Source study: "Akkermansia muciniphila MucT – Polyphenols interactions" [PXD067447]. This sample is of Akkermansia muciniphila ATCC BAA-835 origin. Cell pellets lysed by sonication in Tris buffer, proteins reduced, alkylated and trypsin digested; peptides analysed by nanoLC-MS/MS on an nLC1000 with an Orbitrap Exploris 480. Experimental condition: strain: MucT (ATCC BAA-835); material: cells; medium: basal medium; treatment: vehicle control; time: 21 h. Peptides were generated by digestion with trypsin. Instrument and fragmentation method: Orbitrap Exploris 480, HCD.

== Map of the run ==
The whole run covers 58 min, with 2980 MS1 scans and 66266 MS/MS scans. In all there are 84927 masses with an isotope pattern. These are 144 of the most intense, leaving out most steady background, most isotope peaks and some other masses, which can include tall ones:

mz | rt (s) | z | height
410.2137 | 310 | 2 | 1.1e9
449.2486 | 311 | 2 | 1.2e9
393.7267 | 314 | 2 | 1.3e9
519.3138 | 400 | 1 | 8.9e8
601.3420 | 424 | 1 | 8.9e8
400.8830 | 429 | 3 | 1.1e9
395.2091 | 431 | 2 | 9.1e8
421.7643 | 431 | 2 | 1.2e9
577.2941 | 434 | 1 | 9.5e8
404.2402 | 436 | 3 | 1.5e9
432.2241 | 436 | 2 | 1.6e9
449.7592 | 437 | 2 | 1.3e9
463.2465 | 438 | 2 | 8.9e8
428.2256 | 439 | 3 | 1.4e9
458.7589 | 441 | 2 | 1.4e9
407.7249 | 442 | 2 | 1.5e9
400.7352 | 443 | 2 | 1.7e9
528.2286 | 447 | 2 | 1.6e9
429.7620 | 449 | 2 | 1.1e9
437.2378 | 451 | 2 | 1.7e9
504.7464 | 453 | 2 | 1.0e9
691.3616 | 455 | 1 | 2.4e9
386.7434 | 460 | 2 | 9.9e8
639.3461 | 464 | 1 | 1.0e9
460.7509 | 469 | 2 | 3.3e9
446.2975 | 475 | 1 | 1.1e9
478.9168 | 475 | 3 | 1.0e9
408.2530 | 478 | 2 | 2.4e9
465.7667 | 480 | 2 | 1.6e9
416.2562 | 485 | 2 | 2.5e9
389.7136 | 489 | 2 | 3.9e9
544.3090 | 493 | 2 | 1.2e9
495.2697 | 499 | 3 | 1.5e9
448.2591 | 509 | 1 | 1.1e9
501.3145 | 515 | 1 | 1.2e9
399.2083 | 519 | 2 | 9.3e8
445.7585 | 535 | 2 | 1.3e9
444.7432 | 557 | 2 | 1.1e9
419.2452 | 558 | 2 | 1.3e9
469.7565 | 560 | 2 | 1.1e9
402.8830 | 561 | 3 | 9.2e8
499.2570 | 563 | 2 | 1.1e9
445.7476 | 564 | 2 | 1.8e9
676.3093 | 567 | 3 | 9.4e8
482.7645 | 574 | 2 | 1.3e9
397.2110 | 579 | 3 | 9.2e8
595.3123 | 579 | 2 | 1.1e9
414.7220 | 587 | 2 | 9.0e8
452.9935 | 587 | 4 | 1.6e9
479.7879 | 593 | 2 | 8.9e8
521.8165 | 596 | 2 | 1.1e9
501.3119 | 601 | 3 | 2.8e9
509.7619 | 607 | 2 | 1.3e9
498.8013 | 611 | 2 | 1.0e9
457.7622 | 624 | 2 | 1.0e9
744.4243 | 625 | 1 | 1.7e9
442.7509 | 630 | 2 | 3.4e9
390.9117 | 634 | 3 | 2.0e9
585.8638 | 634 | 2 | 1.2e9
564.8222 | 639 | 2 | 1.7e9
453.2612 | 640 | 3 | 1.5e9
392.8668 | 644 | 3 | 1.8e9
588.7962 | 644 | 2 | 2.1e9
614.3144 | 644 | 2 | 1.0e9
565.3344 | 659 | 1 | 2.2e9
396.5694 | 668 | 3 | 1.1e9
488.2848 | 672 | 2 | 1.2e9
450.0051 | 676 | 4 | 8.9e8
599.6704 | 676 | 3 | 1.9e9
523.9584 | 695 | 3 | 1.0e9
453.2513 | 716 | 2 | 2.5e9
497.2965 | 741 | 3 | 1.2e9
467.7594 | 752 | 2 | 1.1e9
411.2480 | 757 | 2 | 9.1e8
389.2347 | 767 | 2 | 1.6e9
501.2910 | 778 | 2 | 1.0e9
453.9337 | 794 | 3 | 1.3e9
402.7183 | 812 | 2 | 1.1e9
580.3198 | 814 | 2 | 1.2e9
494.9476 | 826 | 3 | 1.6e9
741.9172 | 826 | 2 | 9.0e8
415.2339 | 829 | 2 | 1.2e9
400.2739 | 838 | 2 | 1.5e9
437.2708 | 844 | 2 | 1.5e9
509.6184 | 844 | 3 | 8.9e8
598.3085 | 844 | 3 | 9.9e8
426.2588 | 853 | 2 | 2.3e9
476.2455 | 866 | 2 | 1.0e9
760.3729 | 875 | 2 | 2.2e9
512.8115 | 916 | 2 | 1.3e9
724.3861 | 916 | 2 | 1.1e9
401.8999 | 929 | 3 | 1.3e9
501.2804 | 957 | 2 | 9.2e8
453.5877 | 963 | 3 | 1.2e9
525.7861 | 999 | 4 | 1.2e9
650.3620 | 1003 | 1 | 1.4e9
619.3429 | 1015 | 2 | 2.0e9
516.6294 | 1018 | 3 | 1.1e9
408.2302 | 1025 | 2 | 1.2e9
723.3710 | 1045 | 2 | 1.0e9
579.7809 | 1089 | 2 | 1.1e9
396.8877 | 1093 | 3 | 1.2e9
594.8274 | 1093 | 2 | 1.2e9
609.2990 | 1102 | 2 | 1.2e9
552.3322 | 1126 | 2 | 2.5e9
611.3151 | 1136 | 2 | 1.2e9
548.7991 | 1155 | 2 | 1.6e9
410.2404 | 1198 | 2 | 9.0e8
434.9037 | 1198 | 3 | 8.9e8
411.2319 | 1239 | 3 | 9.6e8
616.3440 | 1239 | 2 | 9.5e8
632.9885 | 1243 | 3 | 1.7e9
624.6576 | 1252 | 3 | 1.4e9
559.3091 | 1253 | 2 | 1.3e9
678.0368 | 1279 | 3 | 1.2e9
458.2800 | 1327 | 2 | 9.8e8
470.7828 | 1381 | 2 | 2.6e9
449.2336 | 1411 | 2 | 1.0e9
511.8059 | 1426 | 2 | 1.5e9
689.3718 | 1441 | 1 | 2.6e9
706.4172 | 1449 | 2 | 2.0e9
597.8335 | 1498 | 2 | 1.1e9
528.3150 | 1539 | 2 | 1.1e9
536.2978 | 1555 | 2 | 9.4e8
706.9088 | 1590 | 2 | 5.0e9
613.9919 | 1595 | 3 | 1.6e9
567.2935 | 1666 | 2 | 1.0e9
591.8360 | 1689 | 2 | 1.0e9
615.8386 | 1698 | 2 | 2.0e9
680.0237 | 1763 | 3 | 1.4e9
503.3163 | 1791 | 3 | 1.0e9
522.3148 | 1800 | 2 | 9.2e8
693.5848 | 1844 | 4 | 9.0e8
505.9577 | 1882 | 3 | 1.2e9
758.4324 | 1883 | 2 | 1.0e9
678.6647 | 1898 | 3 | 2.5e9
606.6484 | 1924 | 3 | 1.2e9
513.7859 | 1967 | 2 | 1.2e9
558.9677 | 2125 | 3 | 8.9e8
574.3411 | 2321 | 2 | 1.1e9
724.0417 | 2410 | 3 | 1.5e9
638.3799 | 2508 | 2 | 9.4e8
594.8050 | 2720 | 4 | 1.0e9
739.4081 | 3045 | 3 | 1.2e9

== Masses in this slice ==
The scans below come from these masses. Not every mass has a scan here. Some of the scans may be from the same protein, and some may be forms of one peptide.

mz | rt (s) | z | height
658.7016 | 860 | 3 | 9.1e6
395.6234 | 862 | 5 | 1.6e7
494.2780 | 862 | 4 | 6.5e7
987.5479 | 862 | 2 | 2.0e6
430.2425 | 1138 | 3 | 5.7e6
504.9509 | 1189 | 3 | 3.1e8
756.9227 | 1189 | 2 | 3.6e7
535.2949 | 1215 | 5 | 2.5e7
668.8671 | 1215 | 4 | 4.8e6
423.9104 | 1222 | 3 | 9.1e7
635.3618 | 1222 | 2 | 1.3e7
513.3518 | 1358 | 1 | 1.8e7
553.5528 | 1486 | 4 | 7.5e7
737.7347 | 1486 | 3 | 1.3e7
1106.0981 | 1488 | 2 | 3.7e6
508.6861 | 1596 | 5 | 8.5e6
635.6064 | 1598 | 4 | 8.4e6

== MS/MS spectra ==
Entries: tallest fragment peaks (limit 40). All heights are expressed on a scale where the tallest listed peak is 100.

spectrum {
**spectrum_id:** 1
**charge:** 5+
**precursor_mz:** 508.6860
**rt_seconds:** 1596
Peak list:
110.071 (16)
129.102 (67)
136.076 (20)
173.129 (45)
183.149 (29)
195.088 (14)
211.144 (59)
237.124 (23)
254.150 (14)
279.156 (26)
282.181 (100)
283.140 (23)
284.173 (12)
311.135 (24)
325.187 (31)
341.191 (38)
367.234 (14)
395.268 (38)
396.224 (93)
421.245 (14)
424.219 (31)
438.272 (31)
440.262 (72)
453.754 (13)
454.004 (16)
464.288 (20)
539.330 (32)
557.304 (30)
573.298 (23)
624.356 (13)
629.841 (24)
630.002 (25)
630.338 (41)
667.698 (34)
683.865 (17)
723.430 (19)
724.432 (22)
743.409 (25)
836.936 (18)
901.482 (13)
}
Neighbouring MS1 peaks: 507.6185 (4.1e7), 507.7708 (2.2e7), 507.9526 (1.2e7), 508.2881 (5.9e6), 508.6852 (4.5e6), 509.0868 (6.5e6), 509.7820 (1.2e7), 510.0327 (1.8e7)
Peaks accounted for:
| m/z | ion |
|---|---|
| 284.17 | y2 +HK |
| 341.19 | y3 +G |
| 440.26 | y4 +V |
| 539.33 | y5 +V |
| 743.41 | b6 |
| 630.00 | b15+++ |
| 667.70 | b16+++ +L |
| 129.10 | y1-H2O |
| 683.87 | b11-H2O++ |
| 173.13 | a2 |
| 110.07 | imm(H) |
| 630.34 | b15+++ isotope |
Putative IDs:
1) SLKWLDQRDKNKPFMLVVGHK, highly likely, 90%
Protein: Sulfatase (Amuc_1033, B2UQX4)

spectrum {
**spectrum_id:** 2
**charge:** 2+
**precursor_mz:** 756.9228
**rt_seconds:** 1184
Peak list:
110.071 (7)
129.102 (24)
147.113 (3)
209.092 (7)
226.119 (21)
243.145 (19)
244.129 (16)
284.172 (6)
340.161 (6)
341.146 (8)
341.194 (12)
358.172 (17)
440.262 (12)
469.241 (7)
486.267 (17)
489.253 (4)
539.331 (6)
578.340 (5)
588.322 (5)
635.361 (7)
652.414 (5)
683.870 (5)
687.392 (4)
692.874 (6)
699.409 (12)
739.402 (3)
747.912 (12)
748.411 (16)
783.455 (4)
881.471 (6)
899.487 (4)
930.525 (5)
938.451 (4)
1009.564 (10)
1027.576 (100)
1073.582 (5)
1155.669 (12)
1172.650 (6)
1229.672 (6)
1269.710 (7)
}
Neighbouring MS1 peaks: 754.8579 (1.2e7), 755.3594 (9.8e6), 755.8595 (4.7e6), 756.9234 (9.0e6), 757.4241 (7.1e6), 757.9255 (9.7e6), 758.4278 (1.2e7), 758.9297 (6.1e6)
Compared with scan 1, the neutral mass is about 1026.56 Da lighter. Recurring here: that scan's y2, y3, y4 and y5.
Peaks accounted for:
| m/z | ion |
|---|---|
| 147.11 | y1 +K |
| 284.17 | y2 +H |
| 341.19 | y3 +G |
| 440.26 | y4 +V |
| 539.33 | y5 +V |
| 652.41 | y6 +L |
| 783.46 | y7 +M |
| 930.53 | y8 +F |
| 1027.58 | y9 +P |
| 1155.67 | y10 +K |
| 578.34 | y10++ |
| 1269.71 | y11 +N |
| 635.36 | y11++ |
| 699.41 | y12++ +K |
| 244.13 | b2 +DK |
| 358.17 | b3 +N |
| 486.27 | b4 +K |
| 1073.58 | b9 |
| 1172.65 | b10 +V |
| 1229.67 | b11 +G |
| 683.87 | b12++ +H |
| 129.10 | y1-H2O |
| 226.12 | b2-H2O |
| 340.16 | b3-H2O |
| 341.15 | b3-NH3 |
| 469.24 | b4-NH3 |
| 747.91 | p-H2O++ |
| 748.41 | p-NH3++ |
| 243.15 | internal-KN |
| 489.25 | internal-PFML |
| 588.32 | internal-PFMLV |
| 687.39 | internal-PFMLVV |
| 110.07 | imm(H) |
Putative IDs:
1) DKNKPFMLVVGHK, almost certain, 99%
Protein: Sulfatase (Amuc_1033, B2UQX4)

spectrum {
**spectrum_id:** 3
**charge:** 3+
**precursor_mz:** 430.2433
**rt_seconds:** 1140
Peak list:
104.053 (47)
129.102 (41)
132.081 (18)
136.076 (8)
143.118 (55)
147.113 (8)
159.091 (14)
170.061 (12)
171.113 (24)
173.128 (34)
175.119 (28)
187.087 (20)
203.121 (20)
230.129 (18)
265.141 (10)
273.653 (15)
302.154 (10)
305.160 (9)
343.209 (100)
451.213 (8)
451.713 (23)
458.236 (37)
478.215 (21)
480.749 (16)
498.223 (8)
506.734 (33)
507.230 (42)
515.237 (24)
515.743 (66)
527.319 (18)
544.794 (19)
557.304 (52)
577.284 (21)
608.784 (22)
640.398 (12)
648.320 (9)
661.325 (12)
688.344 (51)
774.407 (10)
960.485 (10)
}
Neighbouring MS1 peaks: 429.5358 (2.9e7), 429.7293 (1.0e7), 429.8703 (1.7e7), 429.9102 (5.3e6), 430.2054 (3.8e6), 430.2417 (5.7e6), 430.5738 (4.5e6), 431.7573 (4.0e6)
Peaks accounted for:
| m/z | ion |
|---|---|
| 147.11 | y1 +K |
| 273.65 | y4++ +QRD |
| 661.33 | y5 +D |
| 774.41 | y6 +L |
| 960.49 | y7 +W |
| 480.75 | y7++ |
| 544.79 | y8++ +K |
| 129.10 | y1-H2O |
| 265.14 | y4-NH3++ |
| 173.13 | a2 |
| 159.09 | imm(W) |
Putative IDs:
1) SLKWLDQRDK, highly likely, 90%
Protein: Sulfatase (Amuc_1033, B2UQX4)
Further peaks fit a co-eluting peptide: GLMVDPAR (2+, m/z 429.73): b2 171.11, y1 175.12, b3 302.15, y3 343.21, y4 458.24, y5 557.30, y6 688.34

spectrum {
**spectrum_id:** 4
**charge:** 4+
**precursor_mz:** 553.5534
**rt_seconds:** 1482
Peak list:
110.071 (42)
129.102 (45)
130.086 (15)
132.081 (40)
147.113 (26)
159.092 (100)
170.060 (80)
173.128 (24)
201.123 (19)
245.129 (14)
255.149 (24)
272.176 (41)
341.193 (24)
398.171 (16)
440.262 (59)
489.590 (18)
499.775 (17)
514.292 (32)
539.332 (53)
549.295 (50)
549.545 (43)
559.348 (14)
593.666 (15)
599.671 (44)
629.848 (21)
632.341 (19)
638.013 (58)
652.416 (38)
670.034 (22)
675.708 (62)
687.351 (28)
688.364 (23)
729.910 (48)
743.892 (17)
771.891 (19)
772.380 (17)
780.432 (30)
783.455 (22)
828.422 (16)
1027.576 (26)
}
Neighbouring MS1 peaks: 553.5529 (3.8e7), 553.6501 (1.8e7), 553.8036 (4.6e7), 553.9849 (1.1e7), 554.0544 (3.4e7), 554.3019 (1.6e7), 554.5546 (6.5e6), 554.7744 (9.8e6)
Relative to scan 1, the neutral mass is about 328.21 Da lighter. Shared peaks include scan 1's y3, y4 and y5.
Peaks accounted for:
| m/z | ion |
|---|---|
| 147.11 | y1 +K |
| 341.19 | y3 +GH |
| 440.26 | y4 +V |
| 539.33 | y5 +V |
| 652.42 | y6 +L |
| 783.46 | y7 +M |
| 1027.58 | y9 +PF |
| 514.29 | y9++ |
| 599.67 | y15+++ |
| 638.01 | y16+++ +D |
| 675.71 | y17+++ +L |
| 129.10 | y1-H2O |
| 130.09 | y1-NH3 |
| 828.42 | b13-NH3++ |
| 272.18 | a2 |
| 549.30 | p-NH3++++ |
| 245.13 | internal-PF |
| 110.07 | imm(H) |
| 159.09 | imm(W) |
| 549.55 | p-NH3++++ isotope |
Putative IDs:
1) WLDQRDKNKPFMLVVGHK, almost certain, 99%
Protein: Sulfatase (Amuc_1033, B2UQX4)

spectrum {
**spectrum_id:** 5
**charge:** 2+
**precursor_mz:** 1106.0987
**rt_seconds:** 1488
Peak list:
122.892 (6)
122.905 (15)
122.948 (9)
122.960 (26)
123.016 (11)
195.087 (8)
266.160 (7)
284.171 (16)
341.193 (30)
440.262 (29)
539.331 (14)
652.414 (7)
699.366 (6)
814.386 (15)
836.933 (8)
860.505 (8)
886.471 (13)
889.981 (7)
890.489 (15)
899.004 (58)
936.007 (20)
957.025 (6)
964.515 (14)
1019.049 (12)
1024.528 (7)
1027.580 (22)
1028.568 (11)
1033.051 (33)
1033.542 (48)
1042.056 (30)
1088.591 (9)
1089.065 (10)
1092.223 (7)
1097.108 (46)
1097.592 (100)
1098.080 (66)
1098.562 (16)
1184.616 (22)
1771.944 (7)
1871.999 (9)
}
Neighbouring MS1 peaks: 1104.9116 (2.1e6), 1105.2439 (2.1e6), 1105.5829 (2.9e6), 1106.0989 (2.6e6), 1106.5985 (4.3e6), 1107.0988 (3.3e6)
The same neutral mass as scan 4, in a different charge state and at about the same time. Recurring here: that scan's y3, y4, y5, y6 and y9.
Peaks accounted for:
| m/z | ion |
|---|---|
| 284.17 | y2 +HK |
| 341.19 | y3 +G |
| 440.26 | y4 +V |
| 539.33 | y5 +V |
| 652.41 | y6 +L |
| 1027.58 | y9 +PFM |
| 899.00 | y15++ |
| 699.37 | b5 |
| 814.39 | b6 +D |
| 1184.62 | b9 +KNK |
| 836.93 | b13++ |
| 1771.94 | b14 +V |
| 886.47 | b14++ |
| 936.01 | b15++ +V |
| 964.52 | b16++ +G |
| 1033.05 | b17++ +H |
| 266.16 | y2-H2O |
| 890.49 | y15-NH3++ |
| 1024.53 | b17-NH3++ |
| 1097.11 | p-H2O++ |
| 1097.59 | p-NH3++ |
| 195.09 | internal-GH |
Putative IDs:
1) WLDQRDKNKPFMLVVGHK, almost certain, 99%
Protein: Sulfatase (Amuc_1033, B2UQX4)

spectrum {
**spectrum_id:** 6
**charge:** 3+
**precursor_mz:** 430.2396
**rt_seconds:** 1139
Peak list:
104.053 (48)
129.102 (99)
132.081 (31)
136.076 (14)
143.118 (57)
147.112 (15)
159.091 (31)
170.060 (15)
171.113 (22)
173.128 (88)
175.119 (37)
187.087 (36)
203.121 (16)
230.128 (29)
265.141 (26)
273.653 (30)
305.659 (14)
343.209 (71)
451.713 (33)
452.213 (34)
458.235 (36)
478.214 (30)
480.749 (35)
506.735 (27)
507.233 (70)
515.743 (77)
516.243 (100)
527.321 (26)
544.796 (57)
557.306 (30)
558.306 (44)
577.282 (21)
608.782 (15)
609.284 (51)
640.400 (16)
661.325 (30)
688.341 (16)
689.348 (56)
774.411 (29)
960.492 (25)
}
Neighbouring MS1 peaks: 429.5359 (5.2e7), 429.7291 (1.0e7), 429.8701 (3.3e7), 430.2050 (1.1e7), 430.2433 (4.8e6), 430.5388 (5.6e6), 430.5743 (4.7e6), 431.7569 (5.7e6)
The same precursor as scan 3 and at about the same time. Shared peaks include scan 3's y1, y4++, y5, y6, y7, y7++ and y8++.
Peaks accounted for:
| m/z | ion |
|---|---|
| 147.11 | y1 +K |
| 273.65 | y4++ +QRD |
| 661.33 | y5 +D |
| 774.41 | y6 +L |
| 960.49 | y7 +W |
| 480.75 | y7++ |
| 544.80 | y8++ +K |
| 129.10 | y1-H2O |
| 265.14 | y4-NH3++ |
| 173.13 | a2 |
| 159.09 | imm(W) |
Putative IDs:
1) SLKWLDQRDK, almost certain, 99%
Protein: Sulfatase (Amuc_1033, B2UQX4)
Further peaks fit a co-eluting peptide: GLMVDPAR (2+, m/z 429.73): b2 171.11, y1 175.12, y3 343.21, y4 458.24, y5 557.31, y6 688.34

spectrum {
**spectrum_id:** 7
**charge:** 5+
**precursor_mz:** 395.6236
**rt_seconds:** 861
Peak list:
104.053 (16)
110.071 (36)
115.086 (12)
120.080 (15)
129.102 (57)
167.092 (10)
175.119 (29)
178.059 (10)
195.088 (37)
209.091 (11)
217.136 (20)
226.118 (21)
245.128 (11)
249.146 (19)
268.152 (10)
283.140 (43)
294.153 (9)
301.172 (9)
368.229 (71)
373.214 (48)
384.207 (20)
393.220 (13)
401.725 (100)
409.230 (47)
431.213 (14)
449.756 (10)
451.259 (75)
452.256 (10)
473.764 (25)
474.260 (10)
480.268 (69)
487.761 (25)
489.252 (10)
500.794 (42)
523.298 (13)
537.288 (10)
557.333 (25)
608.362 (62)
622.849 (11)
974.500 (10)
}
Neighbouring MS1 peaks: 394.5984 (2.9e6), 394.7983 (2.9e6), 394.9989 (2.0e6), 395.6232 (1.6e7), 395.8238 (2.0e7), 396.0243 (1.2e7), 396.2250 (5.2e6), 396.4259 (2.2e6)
Peaks accounted for:
| m/z | ion |
|---|---|
| 175.12 | y1 +R |
| 409.23 | y3 +PH |
| 480.27 | y4 +A |
| 608.36 | y5 +K |
| 373.21 | y6++ +H |
| 249.15 | y6+++ |
| 401.73 | y7++ +G |
| 268.15 | y7+++ |
| 451.26 | y8++ +V |
| 301.17 | y8+++ |
| 500.79 | y9++ +V |
| 557.33 | y10++ +L |
| 622.85 | y11++ +M |
| 431.21 | b7++ |
| 487.76 | b8++ +L |
| 537.29 | b9++ +V |
| 226.12 | b2-H2O |
| 167.09 | internal-GH-CO |
| 195.09 | internal-GH |
| 245.13 | internal-PF |
| 294.15 | internal-VGH |
| 489.25 | internal-PFML |
| 104.05 | imm(M) |
| 110.07 | imm(H) |
| 120.08 | imm(F) |
Putative IDs:
1) DKNKPFMLVVGHKAPHR, almost certain, 99%
Protein: Sulfatase (Amuc_1033, B2UQX4)

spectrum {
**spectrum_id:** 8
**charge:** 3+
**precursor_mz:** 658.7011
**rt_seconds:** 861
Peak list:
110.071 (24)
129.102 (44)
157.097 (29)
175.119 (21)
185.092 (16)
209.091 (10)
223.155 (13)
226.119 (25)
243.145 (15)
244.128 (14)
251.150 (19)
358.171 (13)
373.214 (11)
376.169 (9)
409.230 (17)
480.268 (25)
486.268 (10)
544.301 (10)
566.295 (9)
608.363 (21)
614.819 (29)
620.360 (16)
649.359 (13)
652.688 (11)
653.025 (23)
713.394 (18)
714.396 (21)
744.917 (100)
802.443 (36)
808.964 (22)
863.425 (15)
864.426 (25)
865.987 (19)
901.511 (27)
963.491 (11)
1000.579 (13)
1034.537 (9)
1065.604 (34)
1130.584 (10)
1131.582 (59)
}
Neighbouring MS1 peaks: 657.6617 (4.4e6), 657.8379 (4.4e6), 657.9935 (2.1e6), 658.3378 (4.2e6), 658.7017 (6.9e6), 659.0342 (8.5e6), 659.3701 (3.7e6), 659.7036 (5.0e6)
Same neutral mass as scan 7, in a different charge state and at about the same time. Recurring here: scan 7's y1, y3, y4, y5 and y6++.
Peaks accounted for:
| m/z | ion |
|---|---|
| 175.12 | y1 +R |
| 409.23 | y3 +PH |
| 480.27 | y4 +A |
| 608.36 | y5 +K |
| 373.21 | y6++ +H |
| 802.44 | y7 +G |
| 901.51 | y8 +V |
| 1000.58 | y9 +V |
| 744.92 | y13++ |
| 808.96 | y14++ +K |
| 865.99 | y15++ +N |
| 620.36 | y16+++ +K |
| 244.13 | b2 +DK |
| 358.17 | b3 +N |
| 486.27 | b4 +K |
| 226.12 | b2-H2O |
| 566.30 | b5-NH3 |
| 653.03 | p-NH3+++ |
| 129.10 | internal-VG-CO |
| 157.10 | internal-VG |
| 243.15 | internal-KN |
| 376.17 | internal-PFM |
| 110.07 | imm(H) |
Putative IDs:
1) DKNKPFMLVVGHKAPHR, almost certain, 99%
Protein: Sulfatase (Amuc_1033, B2UQX4)

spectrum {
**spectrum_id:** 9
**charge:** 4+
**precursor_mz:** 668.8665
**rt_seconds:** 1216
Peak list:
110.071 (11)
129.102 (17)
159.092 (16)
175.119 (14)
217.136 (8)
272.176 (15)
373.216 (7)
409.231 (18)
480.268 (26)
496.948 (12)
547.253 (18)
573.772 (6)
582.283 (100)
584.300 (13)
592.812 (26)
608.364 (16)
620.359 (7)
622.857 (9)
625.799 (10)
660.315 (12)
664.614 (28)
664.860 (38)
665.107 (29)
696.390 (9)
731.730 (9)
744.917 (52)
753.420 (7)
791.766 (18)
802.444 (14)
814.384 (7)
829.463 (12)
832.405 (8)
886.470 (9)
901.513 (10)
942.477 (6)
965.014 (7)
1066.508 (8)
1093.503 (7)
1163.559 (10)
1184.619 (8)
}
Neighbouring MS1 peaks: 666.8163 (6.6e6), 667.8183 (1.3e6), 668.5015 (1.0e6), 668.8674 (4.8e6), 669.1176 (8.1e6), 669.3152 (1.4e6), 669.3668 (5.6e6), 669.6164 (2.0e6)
Relative to scan 4, this peptide measures about 461.25 Da heavier. Shifted by that mass, divided by the ion's charge: that scan's y1 to 608.36 (y5 here), y3 to 802.44 (y7 here), y4 to 901.51 (y8 here), y9++ to 744.92 (y13++ here), y15+++ to 753.42 (y19+++ here).
Peaks accounted for:
| m/z | ion |
|---|---|
| 175.12 | y1 +R |
| 409.23 | y3 +PH |
| 480.27 | y4 +A |
| 608.36 | y5 +K |
| 373.22 | y6++ +H |
| 802.44 | y7 +G |
| 901.51 | y8 +V |
| 622.86 | y11++ +MLV |
| 696.39 | y12++ +F |
| 744.92 | y13++ +P |
| 496.95 | y13+++ |
| 620.36 | y16+++ +KNK |
| 753.42 | y19+++ +QRD |
| 791.77 | y20+++ +D |
| 829.46 | y21+++ +L |
| 814.38 | b6 |
| 942.48 | b7 +K |
| 1184.62 | b9 +NK |
| 592.81 | b9++ |
| 886.47 | b14++ |
| 731.73 | b18+++ |
| 584.30 | b9-NH3++ |
| 272.18 | a2 |
| 664.61 | p-NH3++++ |
| 110.07 | imm(H) |
| 159.09 | imm(W) |
| 664.86 | p-NH3++++ isotope |
| 665.11 | p-NH3++++ 2nd isotope |
Putative IDs:
1) WLDQRDKNKPFMLVVGHKAPHR, almost certain, 99%
Protein: Sulfatase (Amuc_1033, B2UQX4)

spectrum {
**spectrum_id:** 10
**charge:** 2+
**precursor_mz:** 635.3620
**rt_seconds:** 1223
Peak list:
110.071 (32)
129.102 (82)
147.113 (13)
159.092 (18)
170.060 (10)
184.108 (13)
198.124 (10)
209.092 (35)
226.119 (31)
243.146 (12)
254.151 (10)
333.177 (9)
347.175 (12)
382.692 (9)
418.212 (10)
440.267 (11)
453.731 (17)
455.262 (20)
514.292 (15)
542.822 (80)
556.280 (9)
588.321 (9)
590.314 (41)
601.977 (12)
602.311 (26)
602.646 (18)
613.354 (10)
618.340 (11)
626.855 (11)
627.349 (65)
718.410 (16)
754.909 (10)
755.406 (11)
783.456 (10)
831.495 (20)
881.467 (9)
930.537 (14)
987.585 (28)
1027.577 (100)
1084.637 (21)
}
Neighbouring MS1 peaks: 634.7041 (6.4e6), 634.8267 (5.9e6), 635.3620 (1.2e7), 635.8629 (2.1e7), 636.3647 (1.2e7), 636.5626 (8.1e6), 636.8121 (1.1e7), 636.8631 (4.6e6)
Compared with scan 2, this peptide measures about 243.12 Da lighter. Shared peaks include scan 2's y1, y4, y7 and y9. Moved by the same mass: that scan's b4 to 243.15 (b2 here).
Peaks accounted for:
| m/z | ion |
|---|---|
| 147.11 | y1 +K |
| 440.27 | y4 +VGH |
| 783.46 | y7 +MLV |
| 1027.58 | y9 +PF |
| 514.29 | y9++ |
| 243.15 | b2 +NK |
| 129.10 | y1-H2O |
| 226.12 | b2-NH3 |
| 588.32 | internal-PFMLV |
| 110.07 | imm(H) |
Putative IDs:
1) NKPFMLVVGHK, almost certain, 99%
Protein: Sulfatase (Amuc_1033, B2UQX4)
Further peaks fit a co-eluting peptide: WPGVIKPGTTSK (2+, m/z 635.86): y6 590.31, y7 718.41, y8 831.50, y10 987.59, y11 1084.64

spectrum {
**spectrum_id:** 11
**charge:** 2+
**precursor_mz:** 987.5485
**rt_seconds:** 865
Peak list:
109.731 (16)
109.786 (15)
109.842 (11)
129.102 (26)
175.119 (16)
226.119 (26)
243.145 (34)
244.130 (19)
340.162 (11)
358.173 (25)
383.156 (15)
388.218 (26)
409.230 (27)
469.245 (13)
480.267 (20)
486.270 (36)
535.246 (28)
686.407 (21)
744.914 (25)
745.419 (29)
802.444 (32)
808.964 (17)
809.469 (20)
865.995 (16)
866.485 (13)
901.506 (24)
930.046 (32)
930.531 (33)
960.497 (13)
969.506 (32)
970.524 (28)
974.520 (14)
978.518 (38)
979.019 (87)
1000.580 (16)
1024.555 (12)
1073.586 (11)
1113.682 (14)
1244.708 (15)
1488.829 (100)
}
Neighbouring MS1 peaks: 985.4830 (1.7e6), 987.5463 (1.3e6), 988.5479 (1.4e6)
The same neutral mass as scan 7, in a different charge state and at about the same time. Recurring here: that scan's y1, y3 and y4.
Peaks accounted for:
| m/z | ion |
|---|---|
| 175.12 | y1 +R |
| 409.23 | y3 +PH |
| 480.27 | y4 +A |
| 745.42 | y6 +HK |
| 802.44 | y7 +G |
| 901.51 | y8 +V |
| 1000.58 | y9 +V |
| 1113.68 | y10 +L |
| 1244.71 | y11 +M |
| 1488.83 | y13 +PF |
| 744.91 | y13++ |
| 808.96 | y14++ +K |
| 866.00 | y15++ +N |
| 930.05 | y16++ +K |
| 244.13 | b2 +DK |
| 358.17 | b3 +N |
| 486.27 | b4 +K |
| 974.52 | b8 |
| 1073.59 | b9 +V |
| 226.12 | b2-H2O |
| 340.16 | b3-H2O |
| 469.25 | b4-NH3 |
| 979.02 | p-NH3++ |
| 243.15 | internal-KN |
| 809.47 | y14++ isotope |
Putative IDs:
1) DKNKPFMLVVGHKAPHR, almost certain, 99%
Protein: Sulfatase (Amuc_1033, B2UQX4)

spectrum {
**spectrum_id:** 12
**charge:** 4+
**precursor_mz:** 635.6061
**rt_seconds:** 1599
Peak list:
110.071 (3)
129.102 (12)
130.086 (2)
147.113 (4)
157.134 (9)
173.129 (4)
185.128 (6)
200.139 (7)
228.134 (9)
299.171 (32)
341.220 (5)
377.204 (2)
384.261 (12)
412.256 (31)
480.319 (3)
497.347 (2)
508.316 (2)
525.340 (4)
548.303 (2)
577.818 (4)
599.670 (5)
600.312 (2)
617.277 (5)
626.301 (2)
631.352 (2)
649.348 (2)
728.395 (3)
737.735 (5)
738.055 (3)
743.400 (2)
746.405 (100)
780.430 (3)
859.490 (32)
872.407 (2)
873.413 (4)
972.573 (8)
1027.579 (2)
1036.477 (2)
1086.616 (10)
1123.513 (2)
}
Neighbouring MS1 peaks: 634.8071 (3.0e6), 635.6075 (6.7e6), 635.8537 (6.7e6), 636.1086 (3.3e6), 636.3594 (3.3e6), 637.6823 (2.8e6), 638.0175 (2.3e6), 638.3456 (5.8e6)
Peaks accounted for:
| m/z | ion |
|---|---|
| 147.11 | y1 +K |
| 599.67 | y15+++ |
| 737.74 | y18+++ +WLD |
| 780.43 | y19+++ +K |
| 743.40 | b6 |
| 1027.58 | b8 +QR |
| 129.10 | y1-H2O |
| 130.09 | y1-NH3 |
| 173.13 | a2 |
| 631.35 | p-NH3++++ |
| 110.07 | imm(H) |
Putative IDs:
1) SLKWLDQRDKNKPFMLVVGHK, highly likely, 90%
Protein: Sulfatase (Amuc_1033, B2UQX4)

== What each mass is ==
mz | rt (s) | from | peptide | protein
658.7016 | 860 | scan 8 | DKNKPFMLVVGHKAPHR | Sulfatase (B2UQX4)
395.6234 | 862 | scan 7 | DKNKPFMLVVGHKAPHR | Sulfatase (B2UQX4)
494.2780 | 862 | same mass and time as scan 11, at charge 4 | DKNKPFMLVVGHKAPHR | Sulfatase (B2UQX4)
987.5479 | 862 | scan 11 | DKNKPFMLVVGHKAPHR | Sulfatase (B2UQX4)
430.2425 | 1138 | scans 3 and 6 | SLKWLDQRDK | Sulfatase (B2UQX4)
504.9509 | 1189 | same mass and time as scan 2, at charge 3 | DKNKPFMLVVGHK | Sulfatase (B2UQX4)
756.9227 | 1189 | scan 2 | DKNKPFMLVVGHK | Sulfatase (B2UQX4)
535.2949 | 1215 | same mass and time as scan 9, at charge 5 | WLDQRDKNKPFMLVVGHKAPHR | Sulfatase (B2UQX4)
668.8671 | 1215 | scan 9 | WLDQRDKNKPFMLVVGHKAPHR | Sulfatase (B2UQX4)
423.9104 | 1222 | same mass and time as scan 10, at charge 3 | NKPFMLVVGHK | Sulfatase (B2UQX4)
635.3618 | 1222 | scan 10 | NKPFMLVVGHK | Sulfatase (B2UQX4)
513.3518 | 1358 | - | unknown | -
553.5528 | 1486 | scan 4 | WLDQRDKNKPFMLVVGHK | Sulfatase (B2UQX4)
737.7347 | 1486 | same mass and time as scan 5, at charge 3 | WLDQRDKNKPFMLVVGHK | Sulfatase (B2UQX4)
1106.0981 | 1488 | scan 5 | WLDQRDKNKPFMLVVGHK | Sulfatase (B2UQX4)
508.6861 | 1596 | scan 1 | SLKWLDQRDKNKPFMLVVGHK | Sulfatase (B2UQX4)
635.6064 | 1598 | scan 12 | SLKWLDQRDKNKPFMLVVGHK | Sulfatase (B2UQX4)

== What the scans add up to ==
- Scans 1, 2, 3, 4, 5, 6, 7, 8, 9, 10, 11 and 12: 7 peptides of Sulfatase (Amuc_1033, B2UQX4). These scans cover residues 198-222 of its 581 residues.